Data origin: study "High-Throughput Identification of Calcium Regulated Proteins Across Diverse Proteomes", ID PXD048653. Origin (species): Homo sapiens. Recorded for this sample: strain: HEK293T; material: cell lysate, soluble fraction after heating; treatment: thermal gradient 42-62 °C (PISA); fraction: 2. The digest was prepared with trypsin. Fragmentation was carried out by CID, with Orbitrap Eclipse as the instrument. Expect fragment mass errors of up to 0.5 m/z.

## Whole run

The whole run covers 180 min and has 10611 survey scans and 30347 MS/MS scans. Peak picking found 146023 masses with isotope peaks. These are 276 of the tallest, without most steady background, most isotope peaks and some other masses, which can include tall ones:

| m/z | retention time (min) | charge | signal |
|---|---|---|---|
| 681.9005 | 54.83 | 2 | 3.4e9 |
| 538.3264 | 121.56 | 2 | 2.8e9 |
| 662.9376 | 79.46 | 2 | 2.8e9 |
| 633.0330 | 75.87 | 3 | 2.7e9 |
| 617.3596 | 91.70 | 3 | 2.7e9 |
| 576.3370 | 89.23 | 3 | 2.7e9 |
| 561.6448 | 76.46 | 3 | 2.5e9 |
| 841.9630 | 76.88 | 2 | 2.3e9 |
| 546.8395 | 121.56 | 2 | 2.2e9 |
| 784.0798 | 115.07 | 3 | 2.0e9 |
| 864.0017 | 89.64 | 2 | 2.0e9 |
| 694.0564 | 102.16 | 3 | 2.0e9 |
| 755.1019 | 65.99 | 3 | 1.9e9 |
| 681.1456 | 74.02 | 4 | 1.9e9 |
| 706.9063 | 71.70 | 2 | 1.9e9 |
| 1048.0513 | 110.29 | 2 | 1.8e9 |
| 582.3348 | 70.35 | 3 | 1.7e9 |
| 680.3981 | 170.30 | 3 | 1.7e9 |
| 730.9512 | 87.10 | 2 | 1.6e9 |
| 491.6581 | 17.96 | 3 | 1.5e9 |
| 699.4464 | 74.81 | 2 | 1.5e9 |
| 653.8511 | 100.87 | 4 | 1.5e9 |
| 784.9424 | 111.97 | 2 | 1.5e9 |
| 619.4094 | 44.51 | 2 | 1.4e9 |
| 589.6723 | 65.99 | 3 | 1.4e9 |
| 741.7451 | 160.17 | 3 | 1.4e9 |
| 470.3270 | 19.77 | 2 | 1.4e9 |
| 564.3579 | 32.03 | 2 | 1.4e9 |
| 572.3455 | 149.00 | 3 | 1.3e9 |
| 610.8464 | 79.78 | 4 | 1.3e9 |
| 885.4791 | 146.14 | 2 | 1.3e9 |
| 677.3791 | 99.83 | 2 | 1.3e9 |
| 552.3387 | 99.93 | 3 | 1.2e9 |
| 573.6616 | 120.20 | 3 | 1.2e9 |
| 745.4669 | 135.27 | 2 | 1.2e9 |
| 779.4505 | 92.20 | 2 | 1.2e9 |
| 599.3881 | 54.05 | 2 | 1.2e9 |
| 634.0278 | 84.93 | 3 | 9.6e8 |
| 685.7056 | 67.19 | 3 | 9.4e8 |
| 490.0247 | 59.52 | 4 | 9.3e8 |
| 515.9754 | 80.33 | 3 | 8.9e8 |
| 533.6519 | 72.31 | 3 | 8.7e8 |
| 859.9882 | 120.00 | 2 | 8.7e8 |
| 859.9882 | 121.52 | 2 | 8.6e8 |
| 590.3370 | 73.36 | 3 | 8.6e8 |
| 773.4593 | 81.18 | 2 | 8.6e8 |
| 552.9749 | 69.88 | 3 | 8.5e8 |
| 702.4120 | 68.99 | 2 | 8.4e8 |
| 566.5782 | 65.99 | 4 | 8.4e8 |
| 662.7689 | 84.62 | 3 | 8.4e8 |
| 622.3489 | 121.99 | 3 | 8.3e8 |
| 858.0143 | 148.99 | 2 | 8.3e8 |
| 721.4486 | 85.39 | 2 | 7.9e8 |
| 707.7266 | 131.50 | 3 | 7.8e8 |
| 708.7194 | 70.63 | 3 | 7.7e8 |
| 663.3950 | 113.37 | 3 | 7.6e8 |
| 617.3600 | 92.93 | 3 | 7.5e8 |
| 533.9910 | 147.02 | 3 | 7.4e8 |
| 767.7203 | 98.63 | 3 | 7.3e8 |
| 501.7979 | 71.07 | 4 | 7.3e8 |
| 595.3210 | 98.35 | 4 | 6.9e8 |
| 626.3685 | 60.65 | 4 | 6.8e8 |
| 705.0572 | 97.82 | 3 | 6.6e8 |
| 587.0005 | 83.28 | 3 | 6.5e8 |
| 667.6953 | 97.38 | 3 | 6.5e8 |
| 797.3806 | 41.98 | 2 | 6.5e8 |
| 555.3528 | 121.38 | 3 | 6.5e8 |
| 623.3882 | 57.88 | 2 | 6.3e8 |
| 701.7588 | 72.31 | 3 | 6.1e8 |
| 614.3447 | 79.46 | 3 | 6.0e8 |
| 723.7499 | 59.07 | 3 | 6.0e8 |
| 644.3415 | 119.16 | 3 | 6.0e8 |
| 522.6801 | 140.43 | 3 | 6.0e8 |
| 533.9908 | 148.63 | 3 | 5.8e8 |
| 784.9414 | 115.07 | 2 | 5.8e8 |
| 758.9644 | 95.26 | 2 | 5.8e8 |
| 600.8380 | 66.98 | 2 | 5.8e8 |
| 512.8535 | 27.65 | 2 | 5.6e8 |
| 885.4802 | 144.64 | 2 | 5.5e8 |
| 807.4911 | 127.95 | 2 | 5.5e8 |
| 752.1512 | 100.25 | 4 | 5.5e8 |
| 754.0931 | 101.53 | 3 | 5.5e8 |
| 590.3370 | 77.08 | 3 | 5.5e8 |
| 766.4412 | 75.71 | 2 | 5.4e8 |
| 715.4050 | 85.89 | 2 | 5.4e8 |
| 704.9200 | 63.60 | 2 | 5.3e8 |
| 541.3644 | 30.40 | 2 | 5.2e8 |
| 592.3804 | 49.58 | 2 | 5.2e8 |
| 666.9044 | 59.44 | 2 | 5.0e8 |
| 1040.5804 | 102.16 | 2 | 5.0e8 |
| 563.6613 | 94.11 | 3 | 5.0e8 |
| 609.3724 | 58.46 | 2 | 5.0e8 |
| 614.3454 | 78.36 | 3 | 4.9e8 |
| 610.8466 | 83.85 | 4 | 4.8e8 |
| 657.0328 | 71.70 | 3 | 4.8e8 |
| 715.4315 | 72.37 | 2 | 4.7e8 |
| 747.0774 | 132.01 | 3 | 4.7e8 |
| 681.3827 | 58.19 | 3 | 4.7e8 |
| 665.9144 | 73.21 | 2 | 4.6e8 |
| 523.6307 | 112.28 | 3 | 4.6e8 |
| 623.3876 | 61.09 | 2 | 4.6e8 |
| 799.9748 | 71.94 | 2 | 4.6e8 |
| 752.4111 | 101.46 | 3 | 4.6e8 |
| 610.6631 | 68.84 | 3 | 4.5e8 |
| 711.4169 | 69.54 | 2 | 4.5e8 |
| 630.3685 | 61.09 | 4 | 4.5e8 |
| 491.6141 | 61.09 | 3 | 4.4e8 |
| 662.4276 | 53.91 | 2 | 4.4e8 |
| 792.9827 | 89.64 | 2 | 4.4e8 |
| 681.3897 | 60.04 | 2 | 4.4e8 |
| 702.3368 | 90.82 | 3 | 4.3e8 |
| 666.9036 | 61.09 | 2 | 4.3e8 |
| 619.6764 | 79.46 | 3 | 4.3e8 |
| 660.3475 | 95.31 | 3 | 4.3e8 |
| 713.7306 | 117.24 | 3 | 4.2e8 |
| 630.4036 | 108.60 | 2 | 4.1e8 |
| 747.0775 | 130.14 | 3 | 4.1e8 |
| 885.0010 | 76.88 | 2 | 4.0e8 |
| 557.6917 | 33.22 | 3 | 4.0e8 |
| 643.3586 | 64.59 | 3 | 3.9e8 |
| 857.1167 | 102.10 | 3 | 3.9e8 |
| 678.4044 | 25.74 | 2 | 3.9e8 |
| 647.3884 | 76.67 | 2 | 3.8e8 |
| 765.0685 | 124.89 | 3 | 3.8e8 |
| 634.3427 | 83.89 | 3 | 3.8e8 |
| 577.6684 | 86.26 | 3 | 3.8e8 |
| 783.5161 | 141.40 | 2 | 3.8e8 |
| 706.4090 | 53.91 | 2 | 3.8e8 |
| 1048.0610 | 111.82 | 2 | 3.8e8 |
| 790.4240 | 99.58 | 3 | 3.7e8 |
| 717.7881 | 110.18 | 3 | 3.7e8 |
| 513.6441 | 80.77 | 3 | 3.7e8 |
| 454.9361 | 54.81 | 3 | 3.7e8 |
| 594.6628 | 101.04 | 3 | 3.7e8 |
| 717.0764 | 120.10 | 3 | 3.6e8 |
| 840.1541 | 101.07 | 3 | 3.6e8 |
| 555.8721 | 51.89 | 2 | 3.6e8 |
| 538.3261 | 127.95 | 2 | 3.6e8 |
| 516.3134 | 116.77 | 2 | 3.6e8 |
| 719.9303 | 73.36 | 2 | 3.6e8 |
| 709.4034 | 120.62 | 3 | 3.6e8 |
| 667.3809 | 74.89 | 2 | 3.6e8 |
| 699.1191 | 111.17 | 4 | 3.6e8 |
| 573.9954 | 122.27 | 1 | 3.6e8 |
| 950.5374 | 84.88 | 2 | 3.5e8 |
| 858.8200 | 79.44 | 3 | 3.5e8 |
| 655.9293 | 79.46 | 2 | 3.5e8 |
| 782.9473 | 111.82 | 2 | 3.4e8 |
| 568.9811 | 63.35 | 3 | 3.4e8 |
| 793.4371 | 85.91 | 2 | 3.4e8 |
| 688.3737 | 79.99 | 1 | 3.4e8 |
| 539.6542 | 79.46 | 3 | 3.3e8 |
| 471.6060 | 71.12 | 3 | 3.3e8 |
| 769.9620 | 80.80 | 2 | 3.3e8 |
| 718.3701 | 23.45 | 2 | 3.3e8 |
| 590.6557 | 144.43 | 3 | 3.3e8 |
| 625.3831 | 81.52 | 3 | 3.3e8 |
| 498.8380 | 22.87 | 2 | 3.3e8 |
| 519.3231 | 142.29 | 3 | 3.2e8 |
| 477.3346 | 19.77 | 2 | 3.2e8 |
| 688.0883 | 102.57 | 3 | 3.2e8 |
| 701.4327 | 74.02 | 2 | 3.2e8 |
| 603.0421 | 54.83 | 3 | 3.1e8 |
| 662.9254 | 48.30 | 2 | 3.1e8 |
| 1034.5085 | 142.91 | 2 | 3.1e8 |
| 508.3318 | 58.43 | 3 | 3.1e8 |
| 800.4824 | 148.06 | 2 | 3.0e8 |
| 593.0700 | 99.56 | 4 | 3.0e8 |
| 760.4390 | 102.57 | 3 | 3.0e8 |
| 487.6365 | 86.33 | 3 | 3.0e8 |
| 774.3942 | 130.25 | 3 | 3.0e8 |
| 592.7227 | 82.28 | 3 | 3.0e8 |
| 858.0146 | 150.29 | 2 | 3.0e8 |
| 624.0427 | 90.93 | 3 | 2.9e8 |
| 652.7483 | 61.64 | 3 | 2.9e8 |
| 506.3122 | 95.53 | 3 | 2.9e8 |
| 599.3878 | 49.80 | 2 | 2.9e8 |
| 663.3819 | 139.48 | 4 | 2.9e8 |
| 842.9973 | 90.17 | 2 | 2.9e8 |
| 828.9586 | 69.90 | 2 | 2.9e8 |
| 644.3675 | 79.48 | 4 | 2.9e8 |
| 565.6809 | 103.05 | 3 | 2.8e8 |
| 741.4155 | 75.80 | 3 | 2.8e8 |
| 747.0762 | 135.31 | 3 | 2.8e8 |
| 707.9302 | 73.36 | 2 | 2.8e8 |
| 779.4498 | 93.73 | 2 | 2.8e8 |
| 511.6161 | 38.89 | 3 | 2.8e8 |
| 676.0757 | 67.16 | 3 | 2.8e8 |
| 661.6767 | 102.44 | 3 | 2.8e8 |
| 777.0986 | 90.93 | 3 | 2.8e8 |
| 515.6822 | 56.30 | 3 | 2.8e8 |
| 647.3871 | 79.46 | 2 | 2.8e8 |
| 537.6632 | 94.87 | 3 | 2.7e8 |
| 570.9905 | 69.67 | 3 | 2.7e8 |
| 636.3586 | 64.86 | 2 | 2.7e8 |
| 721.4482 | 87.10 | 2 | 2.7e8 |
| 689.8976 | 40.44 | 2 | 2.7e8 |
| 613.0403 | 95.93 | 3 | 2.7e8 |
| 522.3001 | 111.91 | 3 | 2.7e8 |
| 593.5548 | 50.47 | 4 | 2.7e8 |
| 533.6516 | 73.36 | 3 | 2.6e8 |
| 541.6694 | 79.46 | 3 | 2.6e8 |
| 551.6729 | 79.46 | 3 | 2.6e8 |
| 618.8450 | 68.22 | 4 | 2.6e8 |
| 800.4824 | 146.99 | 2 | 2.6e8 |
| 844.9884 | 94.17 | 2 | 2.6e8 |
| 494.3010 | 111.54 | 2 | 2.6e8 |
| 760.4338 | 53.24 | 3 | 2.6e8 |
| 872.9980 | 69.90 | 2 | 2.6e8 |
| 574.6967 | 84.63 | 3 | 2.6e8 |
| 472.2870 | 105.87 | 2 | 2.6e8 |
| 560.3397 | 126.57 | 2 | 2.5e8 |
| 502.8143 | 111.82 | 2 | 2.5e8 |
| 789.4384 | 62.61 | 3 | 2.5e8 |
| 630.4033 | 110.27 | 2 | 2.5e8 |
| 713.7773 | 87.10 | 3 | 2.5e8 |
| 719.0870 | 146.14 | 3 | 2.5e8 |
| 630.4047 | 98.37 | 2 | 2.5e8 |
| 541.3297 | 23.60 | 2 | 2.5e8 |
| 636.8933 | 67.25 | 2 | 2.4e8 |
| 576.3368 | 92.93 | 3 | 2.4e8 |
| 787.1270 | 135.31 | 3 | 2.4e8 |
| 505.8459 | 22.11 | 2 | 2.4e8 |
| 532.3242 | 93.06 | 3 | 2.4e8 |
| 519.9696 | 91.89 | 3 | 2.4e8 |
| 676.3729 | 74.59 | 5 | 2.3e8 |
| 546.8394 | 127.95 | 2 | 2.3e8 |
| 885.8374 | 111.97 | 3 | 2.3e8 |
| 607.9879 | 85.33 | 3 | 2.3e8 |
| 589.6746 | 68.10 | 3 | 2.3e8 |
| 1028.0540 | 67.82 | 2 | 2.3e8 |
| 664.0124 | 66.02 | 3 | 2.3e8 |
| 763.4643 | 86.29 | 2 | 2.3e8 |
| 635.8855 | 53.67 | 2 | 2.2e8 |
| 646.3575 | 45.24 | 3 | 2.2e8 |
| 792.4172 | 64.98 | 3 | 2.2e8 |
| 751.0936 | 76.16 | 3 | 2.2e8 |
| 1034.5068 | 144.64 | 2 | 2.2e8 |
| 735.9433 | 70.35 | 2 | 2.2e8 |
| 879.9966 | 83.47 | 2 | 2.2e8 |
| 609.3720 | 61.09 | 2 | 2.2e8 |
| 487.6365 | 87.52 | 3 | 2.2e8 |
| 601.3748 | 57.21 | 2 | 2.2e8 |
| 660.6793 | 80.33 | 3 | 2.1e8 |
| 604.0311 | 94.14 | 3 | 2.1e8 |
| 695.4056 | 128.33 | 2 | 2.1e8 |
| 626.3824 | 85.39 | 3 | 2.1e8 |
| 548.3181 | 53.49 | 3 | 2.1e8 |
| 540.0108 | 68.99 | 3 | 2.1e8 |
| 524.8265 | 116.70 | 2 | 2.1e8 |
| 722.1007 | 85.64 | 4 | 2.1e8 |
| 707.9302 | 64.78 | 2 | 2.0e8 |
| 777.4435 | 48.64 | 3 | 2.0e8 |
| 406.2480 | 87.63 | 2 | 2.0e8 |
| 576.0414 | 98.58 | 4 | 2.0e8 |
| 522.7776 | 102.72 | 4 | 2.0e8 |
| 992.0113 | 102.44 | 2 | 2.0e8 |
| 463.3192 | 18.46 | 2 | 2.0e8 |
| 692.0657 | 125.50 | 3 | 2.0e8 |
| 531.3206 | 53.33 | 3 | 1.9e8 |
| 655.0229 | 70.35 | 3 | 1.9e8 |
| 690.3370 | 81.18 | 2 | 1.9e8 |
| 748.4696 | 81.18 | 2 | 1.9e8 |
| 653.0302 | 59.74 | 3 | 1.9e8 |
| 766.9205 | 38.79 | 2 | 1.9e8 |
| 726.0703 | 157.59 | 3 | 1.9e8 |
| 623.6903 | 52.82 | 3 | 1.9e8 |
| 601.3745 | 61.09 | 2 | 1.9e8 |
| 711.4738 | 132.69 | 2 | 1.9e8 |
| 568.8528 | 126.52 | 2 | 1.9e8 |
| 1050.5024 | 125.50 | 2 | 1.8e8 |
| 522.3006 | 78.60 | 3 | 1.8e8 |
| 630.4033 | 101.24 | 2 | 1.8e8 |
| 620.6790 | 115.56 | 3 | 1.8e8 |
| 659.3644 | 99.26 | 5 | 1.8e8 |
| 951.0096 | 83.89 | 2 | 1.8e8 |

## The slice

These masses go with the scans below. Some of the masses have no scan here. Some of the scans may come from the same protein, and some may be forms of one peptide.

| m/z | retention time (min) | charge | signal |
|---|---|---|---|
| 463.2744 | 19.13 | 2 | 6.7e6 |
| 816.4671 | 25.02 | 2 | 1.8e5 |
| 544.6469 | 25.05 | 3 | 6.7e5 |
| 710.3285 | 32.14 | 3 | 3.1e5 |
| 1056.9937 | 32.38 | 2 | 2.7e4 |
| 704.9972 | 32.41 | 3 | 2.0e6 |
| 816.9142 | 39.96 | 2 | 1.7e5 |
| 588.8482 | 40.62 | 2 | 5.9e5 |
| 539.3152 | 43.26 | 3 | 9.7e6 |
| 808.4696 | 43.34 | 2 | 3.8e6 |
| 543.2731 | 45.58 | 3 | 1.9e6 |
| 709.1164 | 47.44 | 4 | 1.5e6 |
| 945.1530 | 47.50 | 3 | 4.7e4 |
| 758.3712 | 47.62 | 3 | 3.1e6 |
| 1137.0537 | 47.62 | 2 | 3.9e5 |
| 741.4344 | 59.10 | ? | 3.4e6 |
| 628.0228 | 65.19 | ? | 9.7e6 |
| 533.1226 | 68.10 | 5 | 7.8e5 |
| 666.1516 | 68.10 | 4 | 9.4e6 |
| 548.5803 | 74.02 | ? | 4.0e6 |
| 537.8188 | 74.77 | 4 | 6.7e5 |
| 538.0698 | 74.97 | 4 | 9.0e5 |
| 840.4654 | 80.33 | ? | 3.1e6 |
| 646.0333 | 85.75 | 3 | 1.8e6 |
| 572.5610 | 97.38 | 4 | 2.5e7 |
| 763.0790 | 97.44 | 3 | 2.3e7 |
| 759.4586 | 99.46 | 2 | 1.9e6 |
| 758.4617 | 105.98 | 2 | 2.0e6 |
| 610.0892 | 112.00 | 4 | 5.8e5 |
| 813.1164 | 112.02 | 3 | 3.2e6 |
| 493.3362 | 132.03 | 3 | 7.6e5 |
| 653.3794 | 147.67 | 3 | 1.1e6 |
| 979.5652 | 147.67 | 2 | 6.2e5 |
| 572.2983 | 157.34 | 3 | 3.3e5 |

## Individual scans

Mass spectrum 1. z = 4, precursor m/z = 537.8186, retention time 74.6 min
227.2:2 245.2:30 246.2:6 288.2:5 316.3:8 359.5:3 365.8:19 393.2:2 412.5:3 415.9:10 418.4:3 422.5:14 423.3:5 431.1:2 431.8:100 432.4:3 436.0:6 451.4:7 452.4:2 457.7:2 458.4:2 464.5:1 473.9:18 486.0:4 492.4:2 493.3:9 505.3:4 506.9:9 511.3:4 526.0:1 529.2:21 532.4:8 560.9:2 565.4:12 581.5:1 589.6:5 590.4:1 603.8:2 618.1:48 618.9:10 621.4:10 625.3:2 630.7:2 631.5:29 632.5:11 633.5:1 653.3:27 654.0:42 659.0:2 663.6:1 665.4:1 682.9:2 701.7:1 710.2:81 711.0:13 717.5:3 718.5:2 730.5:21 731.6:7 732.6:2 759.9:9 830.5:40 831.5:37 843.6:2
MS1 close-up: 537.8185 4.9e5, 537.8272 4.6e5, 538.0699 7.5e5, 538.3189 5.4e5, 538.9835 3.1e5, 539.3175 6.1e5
Annotated peaks: [(288.2, "y2"), (316.3, "b3 2+"), (365.8, "b4 2+"), (418.4, "b1"), (473.9, "y13 3+"), (492.4, "y8 2+"), (506.9, "y14 3+"), (532.4, "y4 or b2"), (560.9, "y9 2+"), (589.6, "y10 2+"), (618.1, "y11 2+"), (621.4, "b15 3+"), (631.5, "b3"), (632.5, "b3 13C"), (653.3, "y12 2+"), (710.2, "y13 2+"), (730.5, "b4"), (731.6, "b4 13C"), (759.9, "y14 2+")]
Assignment: [TMTpro]-INVVLAGGHVVPRDEIR
Est. probability: 0.99

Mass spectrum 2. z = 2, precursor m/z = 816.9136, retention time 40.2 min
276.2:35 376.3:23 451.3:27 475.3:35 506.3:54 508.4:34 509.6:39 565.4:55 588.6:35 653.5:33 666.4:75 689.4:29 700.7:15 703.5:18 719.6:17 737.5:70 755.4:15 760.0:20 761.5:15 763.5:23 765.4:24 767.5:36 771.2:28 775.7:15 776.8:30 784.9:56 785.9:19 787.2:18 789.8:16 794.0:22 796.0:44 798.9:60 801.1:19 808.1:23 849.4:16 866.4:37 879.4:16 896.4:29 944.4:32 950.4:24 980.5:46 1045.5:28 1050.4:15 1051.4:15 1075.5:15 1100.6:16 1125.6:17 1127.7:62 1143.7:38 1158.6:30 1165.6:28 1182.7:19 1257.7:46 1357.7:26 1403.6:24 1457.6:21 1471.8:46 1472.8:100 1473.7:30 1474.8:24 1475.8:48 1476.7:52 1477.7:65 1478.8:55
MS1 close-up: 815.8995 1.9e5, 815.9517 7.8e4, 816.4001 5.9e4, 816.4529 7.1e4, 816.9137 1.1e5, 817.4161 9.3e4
Annotated peaks: [(276.2, "y2"), (376.3, "b1"), (475.3, "b2"), (506.3, "y4"), (588.6, "b3"), (689.4, "b4"), (808.1, "p-H2O 2+"), (849.4, "b5"), (944.4, "y7"), (1045.5, "y8"), (1127.7, "b7"), (1158.6, "y9"), (1257.7, "y10"), (1357.7, "b9")]
Assignment: [TMTpro]-AVITC[Carbamidomethyl]YDTETR
Est. probability: 0.99

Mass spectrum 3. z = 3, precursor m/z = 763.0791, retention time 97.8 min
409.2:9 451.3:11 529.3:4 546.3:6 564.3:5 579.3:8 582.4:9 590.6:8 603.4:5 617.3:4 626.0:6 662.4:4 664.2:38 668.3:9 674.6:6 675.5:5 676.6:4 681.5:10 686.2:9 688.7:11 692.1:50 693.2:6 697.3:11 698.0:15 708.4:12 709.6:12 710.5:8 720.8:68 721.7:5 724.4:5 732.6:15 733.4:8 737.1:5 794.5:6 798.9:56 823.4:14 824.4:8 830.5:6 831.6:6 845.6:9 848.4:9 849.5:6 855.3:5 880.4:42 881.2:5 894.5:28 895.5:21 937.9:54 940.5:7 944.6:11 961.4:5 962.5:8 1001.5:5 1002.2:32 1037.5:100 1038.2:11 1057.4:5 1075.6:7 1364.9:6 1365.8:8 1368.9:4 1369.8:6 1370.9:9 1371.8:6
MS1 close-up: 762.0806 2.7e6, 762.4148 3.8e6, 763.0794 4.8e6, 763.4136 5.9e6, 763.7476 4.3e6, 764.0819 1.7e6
Annotated peaks: [(409.2, "y3"), (529.3, "b5"), (579.3, "y5"), (664.2, "y9 2+"), (668.3, "y15 3+"), (692.1, "y16 3+"), (697.3, "b10 2+"), (708.4, "y6"), (720.8, "y10 2+"), (798.9, "y12 2+"), (823.4, "y7"), (824.4, "y7 13C"), (830.5, "b8-H2O"), (848.4, "b8"), (849.5, "b8 13C"), (880.4, "y13 2+"), (894.5, "y8"), (937.9, "y14 2+"), (961.4, "b9"), (1001.5, "y15 2+"), (1037.5, "y16 2+")]
Assignment: TIAQDYGVLK[TMTpro]ADEGISFR
Est. probability: 0.99

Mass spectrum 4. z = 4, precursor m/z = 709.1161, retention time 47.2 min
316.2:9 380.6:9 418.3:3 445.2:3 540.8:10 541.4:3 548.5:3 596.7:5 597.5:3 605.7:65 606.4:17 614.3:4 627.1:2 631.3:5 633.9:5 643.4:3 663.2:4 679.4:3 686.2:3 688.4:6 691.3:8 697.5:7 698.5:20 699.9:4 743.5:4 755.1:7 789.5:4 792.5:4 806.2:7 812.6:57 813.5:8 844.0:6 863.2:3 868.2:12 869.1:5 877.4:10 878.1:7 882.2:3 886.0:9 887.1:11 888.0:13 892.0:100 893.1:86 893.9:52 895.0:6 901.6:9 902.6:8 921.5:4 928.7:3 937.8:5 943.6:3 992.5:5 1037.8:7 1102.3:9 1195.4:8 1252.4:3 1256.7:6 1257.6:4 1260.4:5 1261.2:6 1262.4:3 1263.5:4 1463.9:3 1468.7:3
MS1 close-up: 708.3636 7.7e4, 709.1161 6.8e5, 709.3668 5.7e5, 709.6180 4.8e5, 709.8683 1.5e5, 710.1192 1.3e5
Annotated peaks: [(316.2, "y5 2+"), (380.6, "y6 2+"), (418.3, "b1"), (540.8, "b4 2+"), (605.7, "y10 2+ or b5 2+"), (614.3, "y5-NH3"), (631.3, "y5"), (633.9, "b6 2+"), (663.2, "y11 2+"), (698.5, "b7 2+"), (755.1, "b8 2+"), (812.6, "b9 2+"), (868.2, "y15-H2O 2+"), (877.4, "y15 2+"), (887.1, "b18 3+"), (937.8, "b11 2+"), (992.5, "y17 2+"), (1037.8, "b13 2+"), (1102.3, "b14 2+"), (1195.4, "b16 2+")]
Assignment: [TMTpro]-LK[TMTpro]TEEGEIDYSAEEGENRR
Est. probability: 0.99

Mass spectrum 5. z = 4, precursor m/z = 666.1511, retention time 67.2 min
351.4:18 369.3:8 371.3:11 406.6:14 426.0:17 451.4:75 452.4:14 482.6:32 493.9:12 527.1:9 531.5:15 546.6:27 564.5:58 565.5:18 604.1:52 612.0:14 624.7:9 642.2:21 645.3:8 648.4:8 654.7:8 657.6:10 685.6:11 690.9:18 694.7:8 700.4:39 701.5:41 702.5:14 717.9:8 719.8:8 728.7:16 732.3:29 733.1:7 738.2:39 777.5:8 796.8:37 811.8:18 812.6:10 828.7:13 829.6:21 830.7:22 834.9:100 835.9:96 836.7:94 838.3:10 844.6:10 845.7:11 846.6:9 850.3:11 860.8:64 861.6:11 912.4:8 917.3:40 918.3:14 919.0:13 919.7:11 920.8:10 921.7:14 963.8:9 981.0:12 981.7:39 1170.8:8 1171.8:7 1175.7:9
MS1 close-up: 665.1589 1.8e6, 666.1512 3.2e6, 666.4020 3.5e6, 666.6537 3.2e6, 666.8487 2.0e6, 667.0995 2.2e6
Annotated peaks: [(351.4, "y3 2+"), (369.3, "b1 2+"), (426.0, "b2 2+"), (451.4, "y1"), (452.4, "y1 13C"), (482.6, "b3 2+"), (564.5, "y2"), (565.5, "y2 13C"), (604.1, "b5 2+"), (700.4, "b12 3+"), (701.5, "y3"), (702.5, "y3 13C"), (728.7, "y9 2+"), (732.3, "b7 2+"), (738.2, "b13 3+"), (796.8, "b8 2+"), (829.6, "y4"), (850.3, "y11 2+"), (860.8, "b9 2+"), (917.3, "b10 2+"), (963.8, "b3"), (981.0, "b11 2+")]
Assignment: [TMTpro]-K[TMTpro]LIQDQQEQIQHLK[TMTpro]
Est. probability: 0.99

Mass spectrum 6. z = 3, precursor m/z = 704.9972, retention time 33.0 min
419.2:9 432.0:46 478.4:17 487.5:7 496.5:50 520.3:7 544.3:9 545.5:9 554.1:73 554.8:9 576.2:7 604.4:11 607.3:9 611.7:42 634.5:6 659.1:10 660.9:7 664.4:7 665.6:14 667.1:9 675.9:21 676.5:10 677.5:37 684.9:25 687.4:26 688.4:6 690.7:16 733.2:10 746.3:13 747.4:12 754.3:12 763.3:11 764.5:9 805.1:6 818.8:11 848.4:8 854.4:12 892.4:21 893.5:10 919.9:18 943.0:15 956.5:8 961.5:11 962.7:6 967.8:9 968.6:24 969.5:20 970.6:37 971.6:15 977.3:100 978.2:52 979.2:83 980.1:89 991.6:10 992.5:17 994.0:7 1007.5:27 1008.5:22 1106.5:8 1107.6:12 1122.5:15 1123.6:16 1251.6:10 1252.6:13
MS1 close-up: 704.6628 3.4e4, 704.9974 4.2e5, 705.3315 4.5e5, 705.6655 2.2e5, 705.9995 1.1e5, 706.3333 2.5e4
Annotated peaks: [(419.2, "b1"), (432.0, "y7 2+"), (478.4, "y4"), (487.5, "y8-H2O 2+"), (496.5, "y8 2+"), (520.3, "b2"), (554.1, "y9 2+"), (607.3, "y5"), (611.7, "y10 2+"), (634.5, "b3"), (667.1, "b9-H2O 2+ or y11-H2O 2+"), (675.9, "y11 2+ or b9 2+"), (754.3, "b10 2+"), (763.3, "y6 or b4"), (818.8, "b11 2+"), (854.4, "b12 2+"), (892.4, "b5"), (893.5, "b5 13C"), (919.9, "b13 2+"), (991.6, "y8"), (1007.5, "b6"), (1008.5, "b6 13C"), (1106.5, "y9"), (1122.5, "b7"), (1251.6, "b8")]
Assignment: [TMTpro]-NTNEEDDEVREAMTR
Est. probability: 0.99

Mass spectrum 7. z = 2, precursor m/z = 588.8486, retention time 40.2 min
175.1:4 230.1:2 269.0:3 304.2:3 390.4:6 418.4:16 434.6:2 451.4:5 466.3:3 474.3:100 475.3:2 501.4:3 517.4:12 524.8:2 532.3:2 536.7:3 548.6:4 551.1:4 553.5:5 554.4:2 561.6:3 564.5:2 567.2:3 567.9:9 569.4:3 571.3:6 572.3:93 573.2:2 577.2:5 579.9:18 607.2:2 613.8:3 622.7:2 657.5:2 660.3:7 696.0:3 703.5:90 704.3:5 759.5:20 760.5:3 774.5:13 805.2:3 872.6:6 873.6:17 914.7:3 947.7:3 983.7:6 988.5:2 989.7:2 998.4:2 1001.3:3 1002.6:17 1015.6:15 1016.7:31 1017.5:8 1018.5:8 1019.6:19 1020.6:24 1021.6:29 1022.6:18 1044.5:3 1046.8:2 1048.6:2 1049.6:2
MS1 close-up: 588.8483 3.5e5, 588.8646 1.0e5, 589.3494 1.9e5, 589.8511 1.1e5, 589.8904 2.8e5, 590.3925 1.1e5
Annotated peaks: [(175.1, "y1"), (304.2, "y2"), (390.4, "a1"), (418.4, "b1"), (474.3, "y4"), (475.3, "y4 13C"), (517.4, "b2"), (571.3, "y5-H2O"), (572.3, "y5-NH3"), (573.2, "y5-NH3 13C"), (579.9, "p-H2O 2+"), (660.3, "y6"), (703.5, "b4"), (704.3, "b4 13C"), (759.5, "y7"), (760.5, "y7 13C"), (774.5, "b5"), (873.6, "b6"), (1002.6, "b7")]
Assignment: [TMTpro]-LVADAVER
Est. probability: 0.98

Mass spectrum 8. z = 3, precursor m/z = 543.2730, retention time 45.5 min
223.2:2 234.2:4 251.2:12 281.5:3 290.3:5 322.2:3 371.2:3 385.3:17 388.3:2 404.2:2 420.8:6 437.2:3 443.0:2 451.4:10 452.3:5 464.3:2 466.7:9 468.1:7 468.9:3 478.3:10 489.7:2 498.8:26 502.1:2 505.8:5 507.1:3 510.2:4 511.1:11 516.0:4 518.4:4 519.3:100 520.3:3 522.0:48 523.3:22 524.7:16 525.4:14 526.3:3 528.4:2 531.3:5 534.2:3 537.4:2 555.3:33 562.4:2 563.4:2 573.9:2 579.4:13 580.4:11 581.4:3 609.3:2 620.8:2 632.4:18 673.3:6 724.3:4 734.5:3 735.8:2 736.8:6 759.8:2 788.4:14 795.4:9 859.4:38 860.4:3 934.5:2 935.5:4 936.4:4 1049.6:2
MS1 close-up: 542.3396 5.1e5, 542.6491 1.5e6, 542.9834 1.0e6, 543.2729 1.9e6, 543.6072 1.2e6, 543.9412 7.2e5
Annotated peaks: nothing assigned
Assignment: no peptide assigned

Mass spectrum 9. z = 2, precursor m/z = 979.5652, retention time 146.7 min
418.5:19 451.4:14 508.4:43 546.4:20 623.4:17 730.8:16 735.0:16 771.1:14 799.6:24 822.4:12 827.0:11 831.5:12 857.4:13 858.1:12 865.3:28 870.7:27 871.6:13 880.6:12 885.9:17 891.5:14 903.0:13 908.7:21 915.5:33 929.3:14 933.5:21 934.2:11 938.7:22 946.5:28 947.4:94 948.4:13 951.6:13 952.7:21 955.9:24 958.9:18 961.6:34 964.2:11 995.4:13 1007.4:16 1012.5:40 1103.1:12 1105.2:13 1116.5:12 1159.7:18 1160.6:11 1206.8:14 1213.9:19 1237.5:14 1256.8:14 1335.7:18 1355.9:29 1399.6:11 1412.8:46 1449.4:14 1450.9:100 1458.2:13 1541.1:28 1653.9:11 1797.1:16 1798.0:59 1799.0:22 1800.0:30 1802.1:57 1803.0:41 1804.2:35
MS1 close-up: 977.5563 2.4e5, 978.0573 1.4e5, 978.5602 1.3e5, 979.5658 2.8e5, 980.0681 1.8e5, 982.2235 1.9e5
Annotated peaks: [(418.5, "b1"), (451.4, "y1"), (508.4, "y2"), (546.4, "b2"), (623.4, "y3"), (771.1, "y11 2+"), (799.6, "b5"), (865.3, "y5"), (946.5, "b6"), (1012.5, "y6"), (1159.7, "y7"), (1160.6, "y7 13C"), (1206.8, "b8"), (1335.7, "b9"), (1355.9, "y9"), (1412.8, "y10"), (1450.9, "b10"), (1541.1, "y11")]
Assignment: [TMTpro]-IQGPVFFLEDGK[TMTpro]
Est. probability: 0.99

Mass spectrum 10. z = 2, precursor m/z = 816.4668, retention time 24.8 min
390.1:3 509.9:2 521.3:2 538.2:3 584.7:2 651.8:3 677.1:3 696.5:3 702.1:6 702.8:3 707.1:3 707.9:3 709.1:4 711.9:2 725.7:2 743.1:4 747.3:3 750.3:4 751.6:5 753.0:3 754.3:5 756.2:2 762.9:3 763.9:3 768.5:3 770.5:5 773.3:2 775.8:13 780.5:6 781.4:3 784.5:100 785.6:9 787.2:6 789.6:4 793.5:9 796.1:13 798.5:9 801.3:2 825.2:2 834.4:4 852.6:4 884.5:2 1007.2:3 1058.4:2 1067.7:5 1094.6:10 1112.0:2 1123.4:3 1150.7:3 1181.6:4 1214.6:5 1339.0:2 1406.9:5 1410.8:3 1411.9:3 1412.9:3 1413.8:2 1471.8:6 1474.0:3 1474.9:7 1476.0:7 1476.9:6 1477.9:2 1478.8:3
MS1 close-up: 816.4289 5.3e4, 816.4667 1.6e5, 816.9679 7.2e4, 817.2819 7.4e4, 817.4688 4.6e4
Annotated peaks: [(521.3, "y2-NH3"), (538.2, "y2"), (780.5, "b4"), (781.4, "b4 13C"), (834.4, "y5-H2O"), (852.6, "y5"), (1067.7, "y7"), (1094.6, "b7"), (1181.6, "b8"), (1214.6, "y8")]
Assignment: [TMTpro]-IM[Oxidation]SQSQVSK[TMTpro]
Est. probability: 0.90

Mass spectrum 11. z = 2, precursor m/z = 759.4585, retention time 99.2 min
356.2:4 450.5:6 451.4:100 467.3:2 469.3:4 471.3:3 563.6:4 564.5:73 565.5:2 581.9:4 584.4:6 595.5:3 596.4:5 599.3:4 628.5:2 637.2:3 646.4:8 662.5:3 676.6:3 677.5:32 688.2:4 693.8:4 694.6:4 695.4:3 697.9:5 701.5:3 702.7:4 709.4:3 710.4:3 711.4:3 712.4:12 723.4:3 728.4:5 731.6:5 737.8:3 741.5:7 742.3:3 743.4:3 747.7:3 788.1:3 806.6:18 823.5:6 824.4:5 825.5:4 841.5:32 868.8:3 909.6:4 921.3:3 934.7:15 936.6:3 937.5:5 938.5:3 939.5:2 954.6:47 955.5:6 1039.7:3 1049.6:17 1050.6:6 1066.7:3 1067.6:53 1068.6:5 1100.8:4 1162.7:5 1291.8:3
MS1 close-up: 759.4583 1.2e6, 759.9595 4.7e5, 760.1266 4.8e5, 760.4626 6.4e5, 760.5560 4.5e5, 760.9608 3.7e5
Annotated peaks: [(356.2, "b3"), (451.4, "y1"), (469.3, "b4"), (564.5, "y2"), (565.5, "y2 13C"), (581.9, "y7 2+"), (584.4, "b5"), (646.4, "y8 2+"), (677.5, "y3"), (712.4, "b6"), (806.6, "y4"), (823.5, "b7-H2O"), (841.5, "b7"), (934.7, "y5"), (936.6, "b8-H2O"), (937.5, "b8-NH3"), (938.5, "b8-NH3 13C"), (954.6, "b8"), (955.5, "b8 13C"), (1039.7, "a9"), (1049.6, "y6"), (1067.6, "b9"), (1068.6, "b9 13C"), (1162.7, "y7"), (1291.8, "y8")]
Assignment: ILELDQELIK[TMTpro]
Est. probability: 0.99

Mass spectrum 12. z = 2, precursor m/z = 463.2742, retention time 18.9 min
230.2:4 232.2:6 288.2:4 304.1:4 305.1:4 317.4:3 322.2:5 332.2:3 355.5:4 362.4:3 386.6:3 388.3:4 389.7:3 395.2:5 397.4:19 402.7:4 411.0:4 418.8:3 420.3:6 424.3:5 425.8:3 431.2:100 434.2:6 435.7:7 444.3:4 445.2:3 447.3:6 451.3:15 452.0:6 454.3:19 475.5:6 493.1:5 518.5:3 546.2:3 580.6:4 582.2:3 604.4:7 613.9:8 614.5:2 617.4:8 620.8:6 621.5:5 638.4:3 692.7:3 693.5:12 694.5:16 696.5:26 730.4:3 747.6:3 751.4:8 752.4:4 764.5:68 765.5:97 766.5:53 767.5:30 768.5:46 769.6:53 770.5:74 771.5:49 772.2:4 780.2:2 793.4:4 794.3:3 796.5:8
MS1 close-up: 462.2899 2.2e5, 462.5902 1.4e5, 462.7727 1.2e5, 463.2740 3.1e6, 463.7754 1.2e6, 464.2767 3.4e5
Annotated peaks: nothing assigned
Assignment: not identified

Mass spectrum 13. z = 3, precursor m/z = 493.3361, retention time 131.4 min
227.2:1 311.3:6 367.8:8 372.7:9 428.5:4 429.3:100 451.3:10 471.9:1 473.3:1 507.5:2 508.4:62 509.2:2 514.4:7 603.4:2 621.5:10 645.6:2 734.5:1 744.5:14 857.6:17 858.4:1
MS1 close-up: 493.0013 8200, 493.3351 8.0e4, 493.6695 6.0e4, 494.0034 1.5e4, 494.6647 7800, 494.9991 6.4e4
Annotated peaks: [(311.3, "y3 2+"), (367.8, "y4 2+"), (372.7, "b4 2+"), (429.3, "b5 2+"), (451.3, "y1"), (508.4, "y2"), (509.2, "y2 13C"), (621.5, "y3"), (734.5, "y4"), (744.5, "b4"), (857.6, "b5"), (858.4, "b5 13C")]
Assignment: [TMTpro]-INLVILGK[TMTpro]
Est. probability: 0.99

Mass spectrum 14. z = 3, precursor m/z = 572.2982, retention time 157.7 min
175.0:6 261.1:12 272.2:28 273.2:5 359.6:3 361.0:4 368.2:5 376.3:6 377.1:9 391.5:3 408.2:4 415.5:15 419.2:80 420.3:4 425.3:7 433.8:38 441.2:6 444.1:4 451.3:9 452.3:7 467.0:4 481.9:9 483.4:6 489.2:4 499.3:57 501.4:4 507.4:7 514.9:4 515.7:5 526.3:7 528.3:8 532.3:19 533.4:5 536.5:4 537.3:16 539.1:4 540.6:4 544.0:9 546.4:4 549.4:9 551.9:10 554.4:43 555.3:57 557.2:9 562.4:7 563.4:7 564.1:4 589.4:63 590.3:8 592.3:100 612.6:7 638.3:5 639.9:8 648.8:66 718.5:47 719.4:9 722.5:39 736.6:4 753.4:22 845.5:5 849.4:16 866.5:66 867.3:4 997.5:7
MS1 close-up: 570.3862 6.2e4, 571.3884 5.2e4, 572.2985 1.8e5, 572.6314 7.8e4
Annotated peaks: [(272.2, "y2"), (359.6, "y6 2+"), (419.2, "y3"), (420.3, "y3 13C"), (425.3, "y7 2+"), (433.8, "b5 2+"), (481.9, "y8 2+"), (499.3, "b6 2+"), (507.4, "b2"), (532.3, "y4"), (533.4, "y4 13C"), (589.4, "y5"), (590.3, "y5 13C"), (592.3, "b8 2+"), (638.3, "b3"), (639.9, "b9-H2O 2+"), (648.8, "b9 2+"), (718.5, "y6"), (719.4, "y6 13C"), (722.5, "b10 2+"), (753.4, "b4"), (849.4, "y7"), (866.5, "b5"), (997.5, "b6")]
Assignment: [TMTpro]-TTMDLMEGLFPR
Est. probability: 0.99

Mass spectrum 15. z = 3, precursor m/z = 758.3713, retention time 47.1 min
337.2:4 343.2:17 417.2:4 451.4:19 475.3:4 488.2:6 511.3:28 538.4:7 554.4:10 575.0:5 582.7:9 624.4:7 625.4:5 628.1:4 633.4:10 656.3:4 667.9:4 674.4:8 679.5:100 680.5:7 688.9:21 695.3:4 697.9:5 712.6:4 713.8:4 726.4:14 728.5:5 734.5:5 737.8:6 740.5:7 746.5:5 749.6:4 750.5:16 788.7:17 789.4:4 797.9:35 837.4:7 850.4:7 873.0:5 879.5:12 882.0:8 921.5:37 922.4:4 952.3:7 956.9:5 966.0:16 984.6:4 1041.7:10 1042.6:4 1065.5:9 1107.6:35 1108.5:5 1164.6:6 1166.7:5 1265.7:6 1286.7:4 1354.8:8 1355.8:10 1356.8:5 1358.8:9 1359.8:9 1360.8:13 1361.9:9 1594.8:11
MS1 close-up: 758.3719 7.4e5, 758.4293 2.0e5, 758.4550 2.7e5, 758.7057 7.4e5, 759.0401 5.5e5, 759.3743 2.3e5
Annotated peaks: [(343.2, "y3"), (511.3, "y5"), (554.4, "b7 2+"), (575.0, "y12-H2O 2+"), (624.4, "b9-H2O 2+"), (633.4, "b9 2+"), (667.9, "y13-H2O 2+"), (679.5, "y7"), (680.5, "y7 13C"), (688.9, "b10-H2O 2+"), (697.9, "b10 2+"), (712.6, "y14 2+"), (750.5, "y8"), (797.9, "b12 2+"), (850.4, "b5"), (873.0, "b14-H2O 2+"), (879.5, "y9"), (882.0, "b14 2+"), (921.5, "b6"), (922.4, "b6 13C"), (966.0, "b16 2+"), (1107.6, "b7"), (1108.5, "b7 13C"), (1164.6, "b8"), (1166.7, "y12"), (1265.7, "b9"), (1594.8, "b12")]
Assignment: [TMTpro]-ESAEEAWGTEEAPAPAPAR
Est. probability: 0.99

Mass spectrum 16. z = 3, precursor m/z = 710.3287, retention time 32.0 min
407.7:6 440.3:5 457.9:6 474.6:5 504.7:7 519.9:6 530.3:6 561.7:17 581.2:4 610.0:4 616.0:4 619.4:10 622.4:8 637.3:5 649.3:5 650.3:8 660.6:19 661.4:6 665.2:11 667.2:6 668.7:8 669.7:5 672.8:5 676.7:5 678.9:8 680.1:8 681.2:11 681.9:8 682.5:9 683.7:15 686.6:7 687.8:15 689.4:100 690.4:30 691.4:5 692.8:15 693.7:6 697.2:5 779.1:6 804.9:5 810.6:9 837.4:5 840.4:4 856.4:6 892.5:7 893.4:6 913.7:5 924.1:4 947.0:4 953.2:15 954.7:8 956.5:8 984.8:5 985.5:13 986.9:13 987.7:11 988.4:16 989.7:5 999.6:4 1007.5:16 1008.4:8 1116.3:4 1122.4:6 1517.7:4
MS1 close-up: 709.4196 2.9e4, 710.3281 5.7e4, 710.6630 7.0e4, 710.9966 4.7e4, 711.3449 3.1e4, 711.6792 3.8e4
Annotated peaks: [(561.7, "y9 2+ or b7 2+"), (619.4, "y10 2+"), (683.7, "y11 2+"), (892.5, "b5"), (1007.5, "b6 or y8")]
Assignment: [TMTpro]-NTNEEDDEVREAM[Oxidation]TR
Est. probability: 0.90

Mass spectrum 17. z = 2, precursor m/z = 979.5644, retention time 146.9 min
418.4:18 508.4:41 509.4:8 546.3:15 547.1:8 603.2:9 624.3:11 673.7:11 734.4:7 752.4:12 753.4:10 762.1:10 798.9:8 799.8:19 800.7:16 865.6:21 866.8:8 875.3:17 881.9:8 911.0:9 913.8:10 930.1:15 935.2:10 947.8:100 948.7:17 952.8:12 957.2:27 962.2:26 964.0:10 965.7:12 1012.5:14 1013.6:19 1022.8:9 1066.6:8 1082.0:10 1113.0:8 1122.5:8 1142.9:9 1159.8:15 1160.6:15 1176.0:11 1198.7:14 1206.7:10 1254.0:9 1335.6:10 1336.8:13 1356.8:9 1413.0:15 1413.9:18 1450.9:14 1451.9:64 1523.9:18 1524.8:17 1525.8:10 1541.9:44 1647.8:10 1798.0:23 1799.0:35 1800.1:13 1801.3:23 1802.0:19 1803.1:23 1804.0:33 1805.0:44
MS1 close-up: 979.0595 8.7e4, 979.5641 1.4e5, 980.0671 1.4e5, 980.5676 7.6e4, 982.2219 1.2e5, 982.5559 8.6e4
The same precursor as scan 9 and at about the same time. The peaks in common include that scan's b2, b8, b10, y2, y5, y6, y7 and y10.
Annotated peaks: [(418.4, "b1"), (508.4, "y2"), (509.4, "y2 13C"), (546.3, "b2"), (734.4, "y4-H2O"), (752.4, "y4"), (762.1, "y11-H2O 2+"), (865.6, "y5"), (866.8, "y5 13C"), (1012.5, "y6"), (1159.8, "y7"), (1206.7, "b8"), (1413.0, "y10"), (1450.9, "b10"), (1523.9, "y11-NH3"), (1524.8, "y11-NH3 13C")]
Assignment: [TMTpro]-IQGPVFFLEDGK[TMTpro]
Est. probability: 0.99

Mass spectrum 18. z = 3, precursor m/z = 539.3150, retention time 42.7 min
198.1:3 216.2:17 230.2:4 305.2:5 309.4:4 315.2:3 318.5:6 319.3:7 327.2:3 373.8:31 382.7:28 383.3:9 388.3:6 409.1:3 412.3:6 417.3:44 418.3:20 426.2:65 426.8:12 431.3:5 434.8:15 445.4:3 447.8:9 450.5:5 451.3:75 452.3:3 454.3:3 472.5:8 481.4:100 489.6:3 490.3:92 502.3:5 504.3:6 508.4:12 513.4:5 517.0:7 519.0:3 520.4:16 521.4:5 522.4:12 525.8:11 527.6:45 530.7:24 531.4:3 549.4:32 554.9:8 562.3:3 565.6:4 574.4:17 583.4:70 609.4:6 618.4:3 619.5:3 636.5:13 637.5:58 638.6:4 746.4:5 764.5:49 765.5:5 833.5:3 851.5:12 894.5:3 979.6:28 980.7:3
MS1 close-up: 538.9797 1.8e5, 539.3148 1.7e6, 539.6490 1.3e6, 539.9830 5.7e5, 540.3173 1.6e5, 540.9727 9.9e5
Annotated peaks: [(373.8, "b4-H2O 2+"), (382.7, "b4 2+"), (383.3, "y4 2+"), (417.3, "b5-H2O 2+"), (426.2, "b5 2+"), (426.8, "y5 2+"), (451.3, "y1"), (452.3, "y1 13C"), (481.4, "b6-H2O 2+"), (490.3, "b6 2+"), (520.4, "y2-H2O"), (549.4, "b2"), (574.4, "b8-H2O 2+"), (583.4, "b8 2+"), (618.4, "b3-H2O"), (619.5, "y3-H2O"), (636.5, "b3"), (637.5, "y3"), (638.6, "y3 13C"), (746.4, "b4-H2O"), (764.5, "b4"), (833.5, "b5-H2O"), (851.5, "b5"), (979.6, "b6")]
Assignment: [TMTpro]-IMSQSQVSK[TMTpro]
Est. probability: 0.99

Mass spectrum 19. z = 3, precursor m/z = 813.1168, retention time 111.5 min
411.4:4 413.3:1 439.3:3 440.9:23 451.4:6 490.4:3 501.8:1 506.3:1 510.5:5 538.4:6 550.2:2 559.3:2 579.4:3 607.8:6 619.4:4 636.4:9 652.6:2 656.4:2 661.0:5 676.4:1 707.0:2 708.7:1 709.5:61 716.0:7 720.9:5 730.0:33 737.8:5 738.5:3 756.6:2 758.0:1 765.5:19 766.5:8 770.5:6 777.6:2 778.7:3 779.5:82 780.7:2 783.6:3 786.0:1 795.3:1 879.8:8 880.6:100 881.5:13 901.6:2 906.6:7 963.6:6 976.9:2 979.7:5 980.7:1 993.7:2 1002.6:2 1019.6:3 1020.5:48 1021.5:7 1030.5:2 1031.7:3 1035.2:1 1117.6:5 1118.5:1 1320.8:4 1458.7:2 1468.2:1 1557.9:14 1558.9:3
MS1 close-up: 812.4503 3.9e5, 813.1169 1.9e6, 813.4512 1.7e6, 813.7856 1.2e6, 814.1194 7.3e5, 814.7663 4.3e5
Annotated peaks: [(440.9, "y5 2+"), (451.4, "y1"), (490.4, "y6 2+"), (506.3, "b2"), (579.4, "y2"), (636.4, "y3"), (661.0, "y9 2+"), (709.5, "y10 2+"), (720.9, "b12-H2O 2+"), (730.0, "b12 2+"), (765.5, "y4-H2O"), (770.5, "b13-H2O 2+"), (777.6, "b5"), (779.5, "b13 2+"), (783.6, "y4"), (880.6, "y5"), (906.6, "b6"), (963.6, "b7"), (979.7, "y6"), (980.7, "y6 13C"), (1020.5, "b8"), (1021.5, "b8 13C"), (1117.6, "b9"), (1118.5, "b9 13C"), (1320.8, "y9"), (1557.9, "b13"), (1558.9, "b13 13C")]
Assignment: [TMTpro]-SNIGTEGGPPPFVPFGQK[TMTpro]
Est. probability: 0.99

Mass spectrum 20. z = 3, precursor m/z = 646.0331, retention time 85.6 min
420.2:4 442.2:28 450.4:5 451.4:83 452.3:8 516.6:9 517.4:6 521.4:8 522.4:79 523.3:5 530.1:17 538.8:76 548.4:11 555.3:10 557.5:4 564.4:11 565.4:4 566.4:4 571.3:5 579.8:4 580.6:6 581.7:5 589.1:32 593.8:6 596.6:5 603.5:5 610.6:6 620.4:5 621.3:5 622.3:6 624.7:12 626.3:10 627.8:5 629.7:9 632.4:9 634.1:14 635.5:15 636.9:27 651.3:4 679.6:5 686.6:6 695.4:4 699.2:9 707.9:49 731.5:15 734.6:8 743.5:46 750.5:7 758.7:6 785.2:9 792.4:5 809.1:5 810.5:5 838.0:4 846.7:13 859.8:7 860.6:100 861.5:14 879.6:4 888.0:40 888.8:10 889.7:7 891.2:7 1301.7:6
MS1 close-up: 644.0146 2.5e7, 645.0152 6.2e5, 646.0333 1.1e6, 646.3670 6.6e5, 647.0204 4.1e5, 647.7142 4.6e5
Annotated peaks: [(451.4, "y1"), (452.3, "y1 13C"), (522.4, "y2"), (523.3, "y2 13C"), (530.1, "y7-H2O 2+"), (538.8, "y7 2+"), (593.8, "b8 2+"), (603.5, "y8 2+"), (632.4, "b3"), (635.5, "y3"), (707.9, "b10 2+"), (731.5, "b4"), (743.5, "b11 2+"), (750.5, "y4"), (860.6, "b5"), (861.5, "b5 13C"), (1301.7, "b9")]
Assignment: [TMTpro]-VLDVEPDNDLAK[TMTpro]
Est. probability: 0.99

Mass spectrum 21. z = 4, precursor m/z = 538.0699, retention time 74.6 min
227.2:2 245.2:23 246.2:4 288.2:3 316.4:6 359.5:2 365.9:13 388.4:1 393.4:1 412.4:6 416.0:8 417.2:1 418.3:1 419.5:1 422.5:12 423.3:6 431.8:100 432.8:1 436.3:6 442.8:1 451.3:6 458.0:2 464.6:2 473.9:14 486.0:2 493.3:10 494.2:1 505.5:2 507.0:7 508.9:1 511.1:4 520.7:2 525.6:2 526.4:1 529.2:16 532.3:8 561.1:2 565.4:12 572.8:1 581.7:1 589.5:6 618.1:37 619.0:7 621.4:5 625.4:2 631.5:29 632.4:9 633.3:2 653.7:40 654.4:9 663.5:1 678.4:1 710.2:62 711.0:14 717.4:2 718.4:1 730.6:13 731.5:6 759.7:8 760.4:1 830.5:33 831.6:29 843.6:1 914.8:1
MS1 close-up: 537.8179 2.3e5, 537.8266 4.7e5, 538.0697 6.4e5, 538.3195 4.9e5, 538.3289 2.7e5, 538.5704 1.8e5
Annotated peaks: [(288.2, "y2"), (365.9, "b4 2+"), (412.4, "y11 3+"), (422.5, "b5 2+"), (473.9, "y13 3+"), (561.1, "y9 2+"), (589.5, "y10 2+"), (618.1, "y11 2+"), (631.5, "b3"), (632.4, "b3 13C"), (653.7, "y12 2+"), (710.2, "y13 2+"), (730.6, "b4"), (731.5, "b4 13C"), (759.7, "y14 2+")]
Assignment: [TMTpro]-INVVLAGGHVVPRDEIR as its M+1 isotope
Est. probability: 0.99

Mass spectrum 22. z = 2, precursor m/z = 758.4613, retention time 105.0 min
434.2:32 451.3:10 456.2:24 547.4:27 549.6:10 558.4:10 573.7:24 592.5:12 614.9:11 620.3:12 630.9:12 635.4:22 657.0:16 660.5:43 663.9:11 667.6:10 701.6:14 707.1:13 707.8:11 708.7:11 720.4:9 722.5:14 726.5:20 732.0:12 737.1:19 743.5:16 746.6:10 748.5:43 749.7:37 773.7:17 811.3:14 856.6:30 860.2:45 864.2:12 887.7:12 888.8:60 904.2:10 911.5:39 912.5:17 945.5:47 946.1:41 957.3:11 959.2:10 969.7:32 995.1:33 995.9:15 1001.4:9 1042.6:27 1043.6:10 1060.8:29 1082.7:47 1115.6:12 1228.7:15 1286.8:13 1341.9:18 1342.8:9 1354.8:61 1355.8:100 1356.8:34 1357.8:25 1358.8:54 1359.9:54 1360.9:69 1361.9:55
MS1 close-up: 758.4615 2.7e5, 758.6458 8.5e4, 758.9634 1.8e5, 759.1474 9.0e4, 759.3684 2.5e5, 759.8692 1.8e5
Annotated peaks: [(434.2, "b1"), (547.4, "b2"), (660.5, "b3"), (743.5, "y6"), (773.7, "b4"), (856.6, "y7"), (887.7, "b5"), (969.7, "y8"), (1082.7, "y9"), (1115.6, "b7"), (1228.7, "b8"), (1341.9, "b9"), (1342.8, "b9 13C")]
Assignment: [TMTpro]-ELLLNNNLLR
Est. probability: 0.99

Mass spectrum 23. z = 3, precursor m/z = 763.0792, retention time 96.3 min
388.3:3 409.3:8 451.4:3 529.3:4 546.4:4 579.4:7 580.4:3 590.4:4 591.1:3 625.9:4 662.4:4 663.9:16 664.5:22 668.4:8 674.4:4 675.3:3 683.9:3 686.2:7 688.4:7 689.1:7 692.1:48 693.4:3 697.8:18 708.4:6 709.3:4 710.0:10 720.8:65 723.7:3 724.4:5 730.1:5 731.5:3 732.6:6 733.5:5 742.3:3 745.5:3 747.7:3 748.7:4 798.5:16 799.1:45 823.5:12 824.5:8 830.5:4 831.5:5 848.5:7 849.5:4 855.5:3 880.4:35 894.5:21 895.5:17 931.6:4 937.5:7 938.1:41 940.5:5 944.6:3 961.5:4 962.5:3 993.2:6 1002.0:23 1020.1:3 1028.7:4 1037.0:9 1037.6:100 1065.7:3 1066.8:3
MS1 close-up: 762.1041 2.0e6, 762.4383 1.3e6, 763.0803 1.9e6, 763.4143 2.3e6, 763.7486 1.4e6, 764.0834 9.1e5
Same precursor as scan 3, but 2 min earlier. Shared peaks include scan 3's y9 2+, y10 2+, y12 2+, y13 2+, y14 2+, y15 2+, y16 2+ and y16 3+.
Annotated peaks: [(409.3, "y3"), (529.3, "b5"), (579.4, "y5"), (580.4, "y5 13C"), (663.9, "y9 2+"), (674.4, "b6-H2O"), (692.1, "y16 3+"), (697.8, "b10 2+"), (708.4, "y6"), (720.8, "y10 2+"), (798.5, "y12 2+"), (823.5, "y7"), (824.5, "y7 13C"), (830.5, "b8-H2O"), (831.5, "b8-NH3"), (848.5, "b8"), (849.5, "b8 13C"), (880.4, "y13 2+"), (894.5, "y8"), (937.5, "y14 2+"), (961.5, "b9"), (1002.0, "y15 2+"), (1037.0, "y16 2+")]
Assignment: TIAQDYGVLK[TMTpro]ADEGISFR
Est. probability: 0.99

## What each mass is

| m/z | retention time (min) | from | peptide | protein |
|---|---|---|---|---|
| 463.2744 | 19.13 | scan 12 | unknown | - |
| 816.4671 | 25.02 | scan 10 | [TMTpro]-IM[Oxidation]SQSQVSK[TMTpro] | MRE11 |
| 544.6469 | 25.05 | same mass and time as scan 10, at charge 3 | [TMTpro]-IM[Oxidation]SQSQVSK[TMTpro] | MRE11 |
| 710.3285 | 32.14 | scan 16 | [TMTpro]-NTNEEDDEVREAM[Oxidation]TR | MRE11 |
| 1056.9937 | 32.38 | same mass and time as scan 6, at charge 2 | [TMTpro]-NTNEEDDEVREAMTR | MRE11 |
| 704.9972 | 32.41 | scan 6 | [TMTpro]-NTNEEDDEVREAMTR | MRE11 |
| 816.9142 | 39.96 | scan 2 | [TMTpro]-AVITC[Carbamidomethyl]YDTETR | KLHL11 |
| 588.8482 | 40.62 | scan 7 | [TMTpro]-LVADAVER | KLHL11 |
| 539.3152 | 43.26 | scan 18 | [TMTpro]-IMSQSQVSK[TMTpro] | MRE11 |
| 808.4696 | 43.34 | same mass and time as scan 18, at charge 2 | [TMTpro]-IMSQSQVSK[TMTpro] | MRE11 |
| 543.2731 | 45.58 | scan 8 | unknown | - |
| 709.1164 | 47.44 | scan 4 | [TMTpro]-LK[TMTpro]TEEGEIDYSAEEGENRR | HNRNPLL |
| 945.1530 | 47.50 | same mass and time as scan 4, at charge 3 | [TMTpro]-LK[TMTpro]TEEGEIDYSAEEGENRR | HNRNPLL |
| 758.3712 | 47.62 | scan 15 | [TMTpro]-ESAEEAWGTEEAPAPAPAR | BLOC1S3 |
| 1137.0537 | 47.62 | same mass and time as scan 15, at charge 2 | [TMTpro]-ESAEEAWGTEEAPAPAPAR | BLOC1S3 |
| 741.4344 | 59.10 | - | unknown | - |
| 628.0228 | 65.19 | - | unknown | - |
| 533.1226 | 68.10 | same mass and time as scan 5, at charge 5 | [TMTpro]-K[TMTpro]LIQDQQEQIQHLK[TMTpro] | RAD50 |
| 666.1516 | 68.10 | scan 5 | [TMTpro]-K[TMTpro]LIQDQQEQIQHLK[TMTpro] | RAD50 |
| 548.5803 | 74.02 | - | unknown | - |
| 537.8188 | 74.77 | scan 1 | [TMTpro]-INVVLAGGHVVPRDEIR | PASK |
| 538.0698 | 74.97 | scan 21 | [TMTpro]-INVVLAGGHVVPRDEIR as its M+1 isotope | PASK |
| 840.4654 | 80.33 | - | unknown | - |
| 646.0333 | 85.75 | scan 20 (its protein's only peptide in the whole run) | [TMTpro]-VLDVEPDNDLAK[TMTpro] | SPAG1 (rests on one peptide) |
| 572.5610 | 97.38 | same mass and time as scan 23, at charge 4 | TIAQDYGVLK[TMTpro]ADEGISFR | PRDX1 |
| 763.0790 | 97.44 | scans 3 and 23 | TIAQDYGVLK[TMTpro]ADEGISFR | PRDX1 |
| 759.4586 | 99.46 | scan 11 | ILELDQELIK[TMTpro] | RAD50 |
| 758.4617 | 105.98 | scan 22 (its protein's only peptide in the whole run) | [TMTpro]-ELLLNNNLLR | CNOT6L (rests on one peptide) |
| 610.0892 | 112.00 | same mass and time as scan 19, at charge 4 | [TMTpro]-SNIGTEGGPPPFVPFGQK[TMTpro] | TDRD3 |
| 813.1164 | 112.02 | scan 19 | [TMTpro]-SNIGTEGGPPPFVPFGQK[TMTpro] | TDRD3 |
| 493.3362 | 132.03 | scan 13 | [TMTpro]-INLVILGK[TMTpro] | ARHGAP35 |
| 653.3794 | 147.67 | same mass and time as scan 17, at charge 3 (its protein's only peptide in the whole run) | [TMTpro]-IQGPVFFLEDGK[TMTpro] | WDR17 (rests on one peptide) |
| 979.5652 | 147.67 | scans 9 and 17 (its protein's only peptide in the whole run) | [TMTpro]-IQGPVFFLEDGK[TMTpro] | WDR17 (rests on one peptide) |
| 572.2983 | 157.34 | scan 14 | [TMTpro]-TTMDLMEGLFPR | SHROOM3 |

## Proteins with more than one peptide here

- Scans 2 and 7: 2 peptides of Kelch-like protein 11 (KLHL11, Q9NVR0). These scans cover residues 321-328 and 522-532 of its 708 residues.
- Scans 5 and 11: 2 peptides of DNA repair protein RAD50 (RAD50, Q92878). These scans cover residues 474-483 and 851-864 of its 1312 residues.
- Scans 6, 10, 16 and 18: 2 peptides of Double-strand break repair protein MRE11 (MRE11, P49959). These scans cover residues 511-525 and 674-682 of its 708 residues.